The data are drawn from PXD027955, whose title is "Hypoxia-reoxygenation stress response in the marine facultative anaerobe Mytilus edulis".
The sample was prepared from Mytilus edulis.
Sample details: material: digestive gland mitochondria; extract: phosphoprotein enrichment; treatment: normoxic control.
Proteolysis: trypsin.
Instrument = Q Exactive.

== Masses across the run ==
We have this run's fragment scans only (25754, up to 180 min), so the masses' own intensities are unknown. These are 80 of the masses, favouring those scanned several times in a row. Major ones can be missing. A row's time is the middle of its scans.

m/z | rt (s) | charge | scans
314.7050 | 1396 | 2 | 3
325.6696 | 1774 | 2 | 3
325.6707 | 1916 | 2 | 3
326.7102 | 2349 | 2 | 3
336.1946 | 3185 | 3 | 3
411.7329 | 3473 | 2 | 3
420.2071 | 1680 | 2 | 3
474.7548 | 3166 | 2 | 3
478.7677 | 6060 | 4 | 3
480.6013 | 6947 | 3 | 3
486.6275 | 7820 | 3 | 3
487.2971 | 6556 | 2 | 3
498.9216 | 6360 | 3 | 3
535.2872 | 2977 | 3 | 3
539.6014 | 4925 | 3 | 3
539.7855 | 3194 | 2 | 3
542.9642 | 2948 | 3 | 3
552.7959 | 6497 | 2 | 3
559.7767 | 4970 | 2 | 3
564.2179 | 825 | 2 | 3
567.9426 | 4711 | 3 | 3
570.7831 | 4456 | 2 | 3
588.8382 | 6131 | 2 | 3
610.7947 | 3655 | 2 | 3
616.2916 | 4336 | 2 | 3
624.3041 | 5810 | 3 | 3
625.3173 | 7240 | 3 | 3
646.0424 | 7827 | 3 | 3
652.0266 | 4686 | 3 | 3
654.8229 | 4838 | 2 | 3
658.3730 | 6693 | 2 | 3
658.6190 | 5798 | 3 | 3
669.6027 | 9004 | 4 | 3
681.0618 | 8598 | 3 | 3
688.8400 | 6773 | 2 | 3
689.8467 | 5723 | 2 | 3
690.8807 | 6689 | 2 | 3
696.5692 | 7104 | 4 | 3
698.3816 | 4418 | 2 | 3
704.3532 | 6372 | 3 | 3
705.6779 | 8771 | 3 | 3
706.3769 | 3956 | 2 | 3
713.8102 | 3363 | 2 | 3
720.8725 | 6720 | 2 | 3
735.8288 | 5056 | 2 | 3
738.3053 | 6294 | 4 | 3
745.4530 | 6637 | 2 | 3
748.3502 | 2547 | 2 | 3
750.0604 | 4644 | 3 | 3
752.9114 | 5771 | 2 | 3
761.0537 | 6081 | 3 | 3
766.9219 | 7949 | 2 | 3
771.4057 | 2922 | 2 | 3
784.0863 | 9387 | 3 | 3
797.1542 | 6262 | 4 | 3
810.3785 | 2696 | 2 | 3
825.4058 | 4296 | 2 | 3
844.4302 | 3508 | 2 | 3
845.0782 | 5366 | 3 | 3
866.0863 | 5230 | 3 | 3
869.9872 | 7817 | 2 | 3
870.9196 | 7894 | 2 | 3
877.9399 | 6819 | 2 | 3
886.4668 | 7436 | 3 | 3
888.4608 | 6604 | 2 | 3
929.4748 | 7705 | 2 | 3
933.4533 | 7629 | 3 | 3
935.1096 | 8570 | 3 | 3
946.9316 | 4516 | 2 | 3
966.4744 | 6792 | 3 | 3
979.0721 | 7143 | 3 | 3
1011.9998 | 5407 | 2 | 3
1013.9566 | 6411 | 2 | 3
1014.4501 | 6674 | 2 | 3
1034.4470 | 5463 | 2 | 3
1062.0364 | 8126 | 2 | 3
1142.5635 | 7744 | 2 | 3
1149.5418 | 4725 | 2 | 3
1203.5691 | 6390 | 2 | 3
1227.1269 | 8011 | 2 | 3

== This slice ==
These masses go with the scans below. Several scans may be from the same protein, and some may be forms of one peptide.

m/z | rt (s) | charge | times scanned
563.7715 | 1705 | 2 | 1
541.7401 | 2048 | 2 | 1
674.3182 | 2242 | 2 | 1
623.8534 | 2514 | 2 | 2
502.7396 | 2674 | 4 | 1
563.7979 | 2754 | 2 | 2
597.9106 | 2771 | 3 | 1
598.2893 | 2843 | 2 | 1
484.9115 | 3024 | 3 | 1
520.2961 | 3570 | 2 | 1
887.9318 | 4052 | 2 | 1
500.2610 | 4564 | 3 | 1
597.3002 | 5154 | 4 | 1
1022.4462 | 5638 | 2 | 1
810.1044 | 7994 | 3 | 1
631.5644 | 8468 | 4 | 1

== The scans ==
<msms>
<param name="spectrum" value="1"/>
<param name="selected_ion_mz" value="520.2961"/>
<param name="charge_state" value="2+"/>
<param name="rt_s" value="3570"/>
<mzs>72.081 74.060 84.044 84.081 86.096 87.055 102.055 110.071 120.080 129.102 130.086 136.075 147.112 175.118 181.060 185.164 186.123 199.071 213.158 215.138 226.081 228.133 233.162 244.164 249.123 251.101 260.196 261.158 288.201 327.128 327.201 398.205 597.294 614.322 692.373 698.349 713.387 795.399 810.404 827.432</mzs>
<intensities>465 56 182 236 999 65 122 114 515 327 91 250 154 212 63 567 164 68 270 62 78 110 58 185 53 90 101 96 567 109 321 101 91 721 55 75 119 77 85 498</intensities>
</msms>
Proposed sequence: VINVPNDIR
ID confidence: 0.99
Matched peaks:
m/z 72.081: imm(V)
m/z 86.096: imm(L/I)
m/z 87.055: imm(N)
m/z 175.118: y1
m/z 185.164: a2
m/z 213.158: b2
m/z 228.133: internal-IN
m/z 288.201: y2
m/z 327.128: internal-PND
m/z 327.201: b3
m/z 597.294: y5-NH3
m/z 614.322: y5
m/z 713.387: y6
m/z 810.404: y7-NH3
m/z 827.432: y7

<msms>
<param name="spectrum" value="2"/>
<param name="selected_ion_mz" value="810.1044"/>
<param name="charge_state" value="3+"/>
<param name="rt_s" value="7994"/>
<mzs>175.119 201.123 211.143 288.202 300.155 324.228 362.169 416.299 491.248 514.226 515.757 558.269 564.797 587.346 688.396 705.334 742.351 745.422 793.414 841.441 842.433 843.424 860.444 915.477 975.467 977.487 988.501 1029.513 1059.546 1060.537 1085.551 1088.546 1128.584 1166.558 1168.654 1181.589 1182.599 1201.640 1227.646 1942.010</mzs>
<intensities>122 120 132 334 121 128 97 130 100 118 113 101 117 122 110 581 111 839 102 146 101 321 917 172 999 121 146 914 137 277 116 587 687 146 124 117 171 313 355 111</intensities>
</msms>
Proposed sequence: SVYAHFPINVVLLDN[Deamidated]GTAVEIR
ID confidence: 0.99
Matched peaks:
m/z 175.119: y1
m/z 211.143: internal-PI
m/z 288.202: y2
m/z 300.155: internal-AVE
m/z 558.269: b5
m/z 564.797: b10++
m/z 587.346: y5
m/z 688.396: y6
m/z 705.334: b6
m/z 745.422: y7
m/z 842.433: b15++
m/z 843.424: y8-NH3
m/z 860.444: y8
m/z 915.477: b8
m/z 975.467: y9
m/z 1029.513: b9
m/z 1088.546: y10
m/z 1128.584: b10
m/z 1201.640: y11
m/z 1227.646: b11

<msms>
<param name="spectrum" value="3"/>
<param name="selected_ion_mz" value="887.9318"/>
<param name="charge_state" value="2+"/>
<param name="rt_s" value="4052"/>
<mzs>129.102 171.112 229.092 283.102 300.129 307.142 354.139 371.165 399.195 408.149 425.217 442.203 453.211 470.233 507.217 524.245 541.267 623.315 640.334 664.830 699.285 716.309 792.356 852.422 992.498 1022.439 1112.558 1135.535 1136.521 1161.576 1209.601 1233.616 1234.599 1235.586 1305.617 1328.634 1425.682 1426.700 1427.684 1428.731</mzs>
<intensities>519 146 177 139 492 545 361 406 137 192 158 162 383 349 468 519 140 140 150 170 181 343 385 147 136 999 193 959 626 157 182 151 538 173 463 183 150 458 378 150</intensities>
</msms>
Proposed sequence: VANNAAVITEEENLKC[Carbamidomethyl]
ID confidence: 0.99
Matched peaks:
m/z 171.112: b2
m/z 229.092: internal-NN
m/z 300.129: internal-ANN
m/z 307.142: y2
m/z 371.165: internal-ANNA
m/z 399.195: b4
m/z 453.211: b5-NH3
m/z 470.233: b5
m/z 524.245: b6-NH3
m/z 541.267: b6
m/z 623.315: b7-NH3
m/z 640.334: b7
m/z 792.356: y6
m/z 1022.439: y8
m/z 1112.558: b11
m/z 1135.535: y9
m/z 1234.599: y10
m/z 1305.617: y11

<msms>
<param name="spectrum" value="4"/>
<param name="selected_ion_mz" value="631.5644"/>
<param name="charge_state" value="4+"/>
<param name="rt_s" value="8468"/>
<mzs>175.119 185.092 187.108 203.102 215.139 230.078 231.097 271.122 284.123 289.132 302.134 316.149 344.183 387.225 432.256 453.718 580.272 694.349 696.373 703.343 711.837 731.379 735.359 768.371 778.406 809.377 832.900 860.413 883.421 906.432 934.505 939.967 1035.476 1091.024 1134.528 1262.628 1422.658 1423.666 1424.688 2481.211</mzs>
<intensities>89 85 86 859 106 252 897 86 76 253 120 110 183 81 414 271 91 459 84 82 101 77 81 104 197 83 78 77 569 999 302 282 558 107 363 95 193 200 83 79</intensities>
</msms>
Proposed sequence: TELSDVLTEIC[Carbamidomethyl]KVEPDFDKER
ID confidence: 0.99
Matched peaks:
m/z 175.119: y1
m/z 203.102: a2
m/z 215.139: internal-LT
m/z 231.097: b2
m/z 284.123: internal-SDV-H2O
m/z 289.132: internal-C[Carbamidomethyl]K
m/z 302.134: internal-SDV
m/z 316.149: internal-LSD
m/z 344.183: b3
m/z 432.256: y3
m/z 453.718: y7++
m/z 694.349: y5
m/z 711.837: y11++
m/z 768.371: y12++
m/z 809.377: y6
m/z 832.900: y13++
m/z 883.421: y14++
m/z 906.432: y7
m/z 939.967: y15++
m/z 1035.476: y8
m/z 1134.528: y9
m/z 1262.628: y10
m/z 1422.658: y11
m/z 1423.666: y11 M+1

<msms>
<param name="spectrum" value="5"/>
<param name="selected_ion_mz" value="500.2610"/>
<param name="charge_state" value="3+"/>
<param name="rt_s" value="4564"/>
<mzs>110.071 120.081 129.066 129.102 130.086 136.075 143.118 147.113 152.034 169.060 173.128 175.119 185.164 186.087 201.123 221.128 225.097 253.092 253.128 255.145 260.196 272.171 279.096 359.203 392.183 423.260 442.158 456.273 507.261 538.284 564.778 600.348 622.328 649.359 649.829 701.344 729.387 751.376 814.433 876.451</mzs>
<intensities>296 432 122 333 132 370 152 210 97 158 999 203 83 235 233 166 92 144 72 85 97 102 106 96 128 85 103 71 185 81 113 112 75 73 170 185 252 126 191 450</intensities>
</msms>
Proposed sequence: SLAVDHFEQLSPR
ID confidence: 0.99
Matched peaks:
m/z 110.071: imm(H)
m/z 120.081: imm(F)
m/z 173.128: a2
m/z 175.119: y1
m/z 201.123: b2
m/z 225.097: internal-DH-CO
m/z 253.092: internal-DH
m/z 255.145: y2-NH3
m/z 272.171: y2
m/z 359.203: y3
m/z 507.261: y8++
m/z 564.778: y9++
m/z 600.348: y5
m/z 649.829: y11++
m/z 729.387: y6
m/z 876.451: y7

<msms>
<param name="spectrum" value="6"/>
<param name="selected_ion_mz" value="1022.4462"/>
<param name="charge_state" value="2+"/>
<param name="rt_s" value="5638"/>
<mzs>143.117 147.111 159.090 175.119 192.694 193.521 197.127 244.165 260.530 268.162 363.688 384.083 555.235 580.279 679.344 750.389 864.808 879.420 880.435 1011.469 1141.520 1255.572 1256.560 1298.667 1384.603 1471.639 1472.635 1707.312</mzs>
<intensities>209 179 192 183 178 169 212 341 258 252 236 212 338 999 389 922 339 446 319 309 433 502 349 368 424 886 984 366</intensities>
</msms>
Proposed sequence: GLSADESENFDEAVNQYR
ID confidence: 0.99
Matched peaks:
m/z 143.117: a2
m/z 175.119: y1
m/z 555.235: b6-H2O
m/z 580.279: y4
m/z 679.344: y5
m/z 750.389: y6
m/z 879.420: y7
m/z 1141.520: y9
m/z 1255.572: y10
m/z 1384.603: y11
m/z 1471.639: y12
m/z 1472.635: y12 M+1

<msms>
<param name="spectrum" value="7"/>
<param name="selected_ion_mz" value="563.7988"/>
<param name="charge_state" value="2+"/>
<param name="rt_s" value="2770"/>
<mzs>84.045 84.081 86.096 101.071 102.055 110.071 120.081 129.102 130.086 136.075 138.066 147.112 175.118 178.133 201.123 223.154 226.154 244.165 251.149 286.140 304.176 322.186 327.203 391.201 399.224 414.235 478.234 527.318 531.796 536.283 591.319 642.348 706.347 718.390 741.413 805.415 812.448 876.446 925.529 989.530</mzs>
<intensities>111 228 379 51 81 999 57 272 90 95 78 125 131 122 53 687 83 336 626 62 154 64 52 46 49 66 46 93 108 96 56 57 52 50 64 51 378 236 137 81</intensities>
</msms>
Proposed sequence: HLAVDISM[Oxidation]PK
ID confidence: 0.99
Matched peaks:
m/z 84.081: imm(K-NH3)
m/z 86.096: imm(L/I)
m/z 110.071: imm(H)
m/z 129.102: y1-H2O
m/z 130.086: y1-NH3
m/z 147.112: y1
m/z 201.123: internal-IS
m/z 223.154: a2
m/z 226.154: y2-H2O
m/z 244.165: y2
m/z 251.149: b2
m/z 286.140: internal-AVD
m/z 304.176: b3-H2O
m/z 322.186: b3
m/z 327.203: y3-CH4SO
m/z 391.201: y3
m/z 399.224: internal-LAVD
m/z 414.235: y4-CH4SO
m/z 478.234: y4
m/z 527.318: y5-CH4SO
m/z 531.796: precursor-CH4SO++
m/z 536.283: b5
m/z 591.319: y5
m/z 642.348: y6-CH4SO
m/z 706.347: y6
m/z 718.390: b7-H2O
m/z 741.413: y7-CH4SO
m/z 805.415: y7
m/z 812.448: y8-CH4SO
m/z 876.446: y8
m/z 925.529: y9-CH4SO
m/z 989.530: y9

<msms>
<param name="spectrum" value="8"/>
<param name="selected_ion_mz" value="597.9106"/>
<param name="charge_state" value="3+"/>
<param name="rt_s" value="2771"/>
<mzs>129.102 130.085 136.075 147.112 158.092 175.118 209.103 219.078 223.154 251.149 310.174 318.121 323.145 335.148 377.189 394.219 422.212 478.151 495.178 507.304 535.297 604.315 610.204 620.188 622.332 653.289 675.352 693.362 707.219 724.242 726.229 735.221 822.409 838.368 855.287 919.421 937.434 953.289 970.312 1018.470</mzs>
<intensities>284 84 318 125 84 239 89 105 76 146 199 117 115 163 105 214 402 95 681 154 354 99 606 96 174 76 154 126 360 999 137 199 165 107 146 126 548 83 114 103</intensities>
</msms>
Proposed sequence: VNAHLSAEDMNDC[Carbamidomethyl]C[Carbamidomethyl]R
ID confidence: 0.99
Matched peaks:
m/z 158.092: y1-NH3
m/z 175.118: y1
m/z 209.103: internal-AH
m/z 223.154: internal-HL-CO
m/z 251.149: internal-HL
m/z 318.121: y2-NH3
m/z 323.145: internal-NAH
m/z 335.148: y2
m/z 394.219: a4
m/z 422.212: b4
m/z 478.151: y3-NH3
m/z 495.178: y3
m/z 507.304: a5
m/z 535.297: b5
m/z 604.315: b6-H2O
m/z 610.204: y4
m/z 622.332: b6
m/z 675.352: b7-H2O
m/z 693.362: b7
m/z 707.219: y5-NH3
m/z 724.242: y5
m/z 822.409: b8
m/z 855.287: y6
m/z 919.421: b9-H2O
m/z 937.434: b9
m/z 953.289: y7-NH3
m/z 970.312: y7

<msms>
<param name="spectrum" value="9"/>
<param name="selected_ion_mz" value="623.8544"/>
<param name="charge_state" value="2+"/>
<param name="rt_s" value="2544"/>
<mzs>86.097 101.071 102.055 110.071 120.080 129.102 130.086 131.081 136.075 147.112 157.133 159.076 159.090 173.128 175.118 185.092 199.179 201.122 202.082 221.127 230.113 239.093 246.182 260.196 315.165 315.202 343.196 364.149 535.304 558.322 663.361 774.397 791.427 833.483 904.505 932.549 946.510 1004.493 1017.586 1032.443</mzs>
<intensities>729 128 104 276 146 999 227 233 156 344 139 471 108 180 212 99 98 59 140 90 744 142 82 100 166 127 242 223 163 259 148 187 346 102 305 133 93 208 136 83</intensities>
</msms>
Proposed sequence: SAALIQQSTTVK
ID confidence: 0.99
Matched peaks:
m/z 86.097: imm(L/I)
m/z 101.071: imm(Q)
m/z 129.102: y1-H2O
m/z 130.086: y1-NH3
m/z 131.081: a2
m/z 147.112: y1
m/z 159.076: b2
m/z 173.128: internal-TV-CO
m/z 201.122: internal-TV
m/z 230.113: b3
m/z 246.182: y2
m/z 315.202: a4
m/z 343.196: b4
m/z 535.304: y5
m/z 663.361: y6
m/z 774.397: y7-NH3
m/z 791.427: y7
m/z 904.505: y8
m/z 1017.586: y9

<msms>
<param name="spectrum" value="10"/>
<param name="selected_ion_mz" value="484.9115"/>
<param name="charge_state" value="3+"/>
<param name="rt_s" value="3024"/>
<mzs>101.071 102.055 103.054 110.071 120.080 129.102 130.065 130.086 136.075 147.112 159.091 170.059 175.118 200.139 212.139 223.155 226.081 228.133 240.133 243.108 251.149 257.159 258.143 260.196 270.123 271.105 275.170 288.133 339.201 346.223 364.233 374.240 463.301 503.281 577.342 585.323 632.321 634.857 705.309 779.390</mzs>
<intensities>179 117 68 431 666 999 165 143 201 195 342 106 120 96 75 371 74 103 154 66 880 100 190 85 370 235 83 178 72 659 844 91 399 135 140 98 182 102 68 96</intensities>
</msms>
Proposed sequence: EKVSETFEEVQK
ID confidence: 0.99
Matched peaks:
m/z 101.071: imm(Q)
m/z 102.055: a1
m/z 120.080: imm(F)
m/z 129.102: y1-H2O
m/z 130.086: y1-NH3
m/z 147.112: y1
m/z 240.133: b2-H2O
m/z 257.159: y2-H2O
m/z 258.143: b2
m/z 275.170: y2
m/z 339.201: b3-H2O
m/z 374.240: y3
m/z 503.281: y4
m/z 632.321: y5
m/z 779.390: y6

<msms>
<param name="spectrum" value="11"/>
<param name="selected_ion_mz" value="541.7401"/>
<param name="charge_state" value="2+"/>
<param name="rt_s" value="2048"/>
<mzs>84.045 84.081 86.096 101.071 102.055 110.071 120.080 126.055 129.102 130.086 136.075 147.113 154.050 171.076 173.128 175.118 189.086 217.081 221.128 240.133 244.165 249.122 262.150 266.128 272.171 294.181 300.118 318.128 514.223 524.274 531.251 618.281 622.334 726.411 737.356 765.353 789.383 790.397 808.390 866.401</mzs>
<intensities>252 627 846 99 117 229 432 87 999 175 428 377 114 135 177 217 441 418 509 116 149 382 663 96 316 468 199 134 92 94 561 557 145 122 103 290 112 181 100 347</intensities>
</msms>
Proposed sequence: SETFSPGDSR
ID confidence: 0.99
Matched peaks:
m/z 84.045: imm(E-H2O)
m/z 102.055: imm(E)
m/z 120.080: imm(F)
m/z 175.118: y1
m/z 189.086: a2
m/z 217.081: b2
m/z 262.150: y2
m/z 266.128: y5++
m/z 300.118: b3-H2O
m/z 318.128: b3
m/z 514.223: y5-NH3
m/z 531.251: y5
m/z 618.281: y6
m/z 765.353: y7
m/z 866.401: y8

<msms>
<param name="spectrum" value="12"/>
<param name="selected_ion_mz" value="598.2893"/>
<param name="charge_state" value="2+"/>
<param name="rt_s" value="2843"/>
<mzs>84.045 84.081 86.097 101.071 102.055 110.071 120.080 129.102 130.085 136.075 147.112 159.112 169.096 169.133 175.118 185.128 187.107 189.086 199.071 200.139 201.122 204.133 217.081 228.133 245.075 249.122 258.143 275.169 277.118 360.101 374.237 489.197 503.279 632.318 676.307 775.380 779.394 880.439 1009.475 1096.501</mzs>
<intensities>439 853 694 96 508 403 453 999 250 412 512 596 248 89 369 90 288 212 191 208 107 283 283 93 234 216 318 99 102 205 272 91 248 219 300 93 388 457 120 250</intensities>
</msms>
Relative to scan 10, this peptide measures about 257.15 Da lighter. Shared peaks include that scan's y1, y2, y3, y4, y5 and y6.
Proposed sequence: VSETFEEVQK
ID confidence: 0.90
Matched peaks:
m/z 84.045: imm(E-H2O)
m/z 84.081: imm(K-NH3)
m/z 101.071: imm(Q)
m/z 102.055: imm(E)
m/z 120.080: imm(F)
m/z 129.102: y1-H2O
m/z 130.085: y1-NH3
m/z 147.112: y1
m/z 159.112: a2
m/z 169.096: b2-H2O
m/z 187.107: b2
m/z 258.143: y2-NH3
m/z 275.169: y2
m/z 374.237: y3
m/z 503.279: y4
m/z 632.318: y5
m/z 779.394: y6
m/z 880.439: y7
m/z 1009.475: y8
m/z 1096.501: y9

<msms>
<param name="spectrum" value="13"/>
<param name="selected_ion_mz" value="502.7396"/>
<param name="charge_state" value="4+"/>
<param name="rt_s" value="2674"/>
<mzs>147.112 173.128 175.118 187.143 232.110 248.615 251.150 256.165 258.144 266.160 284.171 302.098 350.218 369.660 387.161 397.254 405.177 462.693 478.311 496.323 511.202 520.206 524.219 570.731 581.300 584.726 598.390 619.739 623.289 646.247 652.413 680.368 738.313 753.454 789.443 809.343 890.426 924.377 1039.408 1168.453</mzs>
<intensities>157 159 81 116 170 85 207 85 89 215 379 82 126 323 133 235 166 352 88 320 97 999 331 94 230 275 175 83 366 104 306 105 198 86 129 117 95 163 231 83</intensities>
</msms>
Proposed sequence: DDRHVDADDESTGVVLHK
ID confidence: 0.99
Matched peaks:
m/z 147.112: y1
m/z 251.150: internal-LH
m/z 256.165: internal-GVV
m/z 258.144: internal-TGV
m/z 266.160: y2-H2O
m/z 284.171: y2
m/z 302.098: internal-DAD
m/z 350.218: internal-VLH
m/z 369.660: b6++
m/z 387.161: b3
m/z 397.254: y3
m/z 405.177: b7++
m/z 462.693: b8++
m/z 478.311: y4-H2O
m/z 496.323: y4
m/z 511.202: b9-H2O++
m/z 520.206: b9++
m/z 524.219: b4
m/z 584.726: b10++
m/z 623.289: b5
m/z 652.413: y6
m/z 738.313: b6
m/z 753.454: y7
m/z 809.343: b7
m/z 924.377: b8
m/z 1039.408: b9
m/z 1168.453: b10

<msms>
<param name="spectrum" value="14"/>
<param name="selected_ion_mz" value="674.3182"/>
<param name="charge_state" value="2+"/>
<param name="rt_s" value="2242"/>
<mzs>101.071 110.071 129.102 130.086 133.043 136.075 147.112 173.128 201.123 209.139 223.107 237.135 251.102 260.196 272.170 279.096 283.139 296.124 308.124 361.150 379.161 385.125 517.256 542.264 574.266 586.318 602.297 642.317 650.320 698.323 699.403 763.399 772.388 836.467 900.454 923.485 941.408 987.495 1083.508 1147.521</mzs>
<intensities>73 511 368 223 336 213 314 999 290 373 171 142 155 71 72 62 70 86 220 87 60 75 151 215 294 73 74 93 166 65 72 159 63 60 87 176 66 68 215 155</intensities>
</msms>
Proposed sequence: TVC[Carbamidomethyl]SHIENM[Oxidation]IK
ID confidence: 0.90
Matched peaks:
m/z 110.071: imm(H)
m/z 129.102: y1-H2O
m/z 130.086: y1-NH3
m/z 133.043: imm(C(cam))
m/z 147.112: y1
m/z 173.128: a2
m/z 201.123: b2
m/z 260.196: y2
m/z 361.150: b3
m/z 385.125: internal-C[Carbamidomethyl]SH
m/z 542.264: y9-CH4SO++
m/z 574.266: y9++
m/z 586.318: y5-CH4SO
m/z 642.317: precursor-CH4SO++
m/z 650.320: y5
m/z 698.323: b6
m/z 699.403: y6-CH4SO
m/z 763.399: y6
m/z 900.454: y7
m/z 923.485: y8-CH4SO
m/z 941.408: b8
m/z 987.495: y8
m/z 1147.521: y9

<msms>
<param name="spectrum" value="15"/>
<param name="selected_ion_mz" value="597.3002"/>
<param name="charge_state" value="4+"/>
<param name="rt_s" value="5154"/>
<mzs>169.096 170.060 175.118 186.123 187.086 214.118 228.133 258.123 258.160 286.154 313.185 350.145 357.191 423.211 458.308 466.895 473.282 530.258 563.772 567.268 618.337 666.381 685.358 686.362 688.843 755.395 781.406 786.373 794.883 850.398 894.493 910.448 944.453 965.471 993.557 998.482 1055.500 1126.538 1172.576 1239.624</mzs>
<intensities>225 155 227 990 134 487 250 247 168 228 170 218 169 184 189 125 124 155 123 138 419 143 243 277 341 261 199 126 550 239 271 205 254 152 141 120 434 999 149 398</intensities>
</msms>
Proposed sequence: NVVWAVEPDHLAGNEHC[Carbamidomethyl]GIIR
ID confidence: 0.99
Matched peaks:
m/z 175.118: y1
m/z 186.123: a2
m/z 214.118: b2
m/z 258.123: internal-WA
m/z 258.160: internal-VW-CO
m/z 286.154: internal-VW
m/z 313.185: b3
m/z 350.145: internal-PDH
m/z 357.191: internal-VWA
m/z 458.308: y4
m/z 530.258: y14+++
m/z 563.772: y10++
m/z 618.337: y5
m/z 688.843: y12++
m/z 755.395: y6
m/z 786.373: y14-NH3++
m/z 794.883: y14++
m/z 850.398: y15-H2O++
m/z 944.453: y17++
m/z 998.482: y8
m/z 1055.500: y9
m/z 1126.538: y10
m/z 1239.624: y11

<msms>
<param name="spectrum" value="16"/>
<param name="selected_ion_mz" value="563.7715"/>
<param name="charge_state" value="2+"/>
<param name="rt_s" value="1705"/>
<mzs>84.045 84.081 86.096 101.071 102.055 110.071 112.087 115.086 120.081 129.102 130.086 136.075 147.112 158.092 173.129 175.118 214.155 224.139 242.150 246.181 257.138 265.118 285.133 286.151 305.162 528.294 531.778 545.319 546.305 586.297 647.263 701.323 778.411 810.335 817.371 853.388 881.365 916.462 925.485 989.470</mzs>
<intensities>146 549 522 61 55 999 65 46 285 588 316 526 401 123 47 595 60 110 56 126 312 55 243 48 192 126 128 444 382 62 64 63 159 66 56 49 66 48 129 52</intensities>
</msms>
Proposed sequence: HFGM[Oxidation]SAYAVK
ID confidence: 0.99
Matched peaks:
m/z 84.081: imm(K-NH3)
m/z 110.071: imm(H)
m/z 120.081: imm(F)
m/z 129.102: y1-H2O
m/z 130.086: y1-NH3
m/z 136.075: imm(Y)
m/z 147.112: y1
m/z 246.181: y2
m/z 257.138: a2
m/z 285.133: b2
m/z 647.263: b6
m/z 778.411: y8-CH4SO
m/z 810.335: b7
m/z 881.365: b8
m/z 925.485: y9-CH4SO
m/z 989.470: y9

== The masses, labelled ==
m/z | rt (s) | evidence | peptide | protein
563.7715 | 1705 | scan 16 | HFGM[Oxidation]SAYAVK | Cathepsin B-like cysteine proteinase (A0A8S3UY23)
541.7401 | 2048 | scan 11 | SETFSPGDSR | non-specific serine/threonine protein kinase (A0A8S3TAA1)
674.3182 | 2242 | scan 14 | TVC[Carbamidomethyl]SHIENM[Oxidation]IK | Large ribosomal subunit protein uL6 (A0A8S3T6V3)
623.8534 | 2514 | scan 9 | SAALIQQSTTVK | Large ribosomal subunit protein uL6 (A0A8S3T6V3)
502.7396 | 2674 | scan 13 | DDRHVDADDESTGVVLHK | TIM44 (A0A8S3U6B7)
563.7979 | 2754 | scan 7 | HLAVDISM[Oxidation]PK | Large ribosomal subunit protein uL6 (A0A8S3T6V3)
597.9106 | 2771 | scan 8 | VNAHLSAEDMNDC[Carbamidomethyl]C[Carbamidomethyl]R | Cathepsin B-like cysteine proteinase (A0A8S3UY23)
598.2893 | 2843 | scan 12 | VSETFEEVQK | TIM44 (A0A8S3U6B7)
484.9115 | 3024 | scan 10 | EKVSETFEEVQK | TIM44 (A0A8S3U6B7)
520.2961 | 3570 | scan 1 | VINVPNDIR | TOR1AIP (A0A8S3Q991)
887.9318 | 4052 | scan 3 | VANNAAVITEEENLKC[Carbamidomethyl] | TOR1AIP (A0A8S3Q991)
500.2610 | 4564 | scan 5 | SLAVDHFEQLSPR | TOR1AIP (A0A8S3Q991)
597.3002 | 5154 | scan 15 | NVVWAVEPDHLAGNEHC[Carbamidomethyl]GIIR | MRC (A0A8S3SIN1)
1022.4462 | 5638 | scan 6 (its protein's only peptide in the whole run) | GLSADESENFDEAVNQYR | SPG20 (A0A8S3VSM5) (rests on one peptide)
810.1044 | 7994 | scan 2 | SVYAHFPINVVLLDN[Deamidated]GTAVEIR | Large ribosomal subunit protein uL6 (A0A8S3T6V3)
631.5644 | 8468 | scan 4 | TELSDVLTEIC[Carbamidomethyl]KVEPDFDKER | TIM44 (A0A8S3U6B7)

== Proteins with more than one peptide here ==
- Scans 1, 3 and 5: 3 peptides of TOR1AIP (MEDL_7376, A0A8S3Q991). These scans cover residues 218-226, 252-264 and 332-347 of its 347 residues.
- Scans 2, 7, 9 and 14: 4 peptides of Large ribosomal subunit protein uL6 (MEDL_39267, A0A8S3T6V3). These scans cover residues 80-89, 110-120, 132-153 and 194-205 of its 230 residues.
- Scans 4, 10, 12 and 13: 4 peptides of TIM44 (MEDL_51466, A0A8S3U6B7). These scans cover residues 140-151, 259-276 and 333-353 of its 389 residues.
- Scans 8 and 16: 2 peptides of Cathepsin B-like cysteine proteinase (MEDL_62727, A0A8S3UY23). These scans cover residues 99-113 and 194-203 of its 265 residues.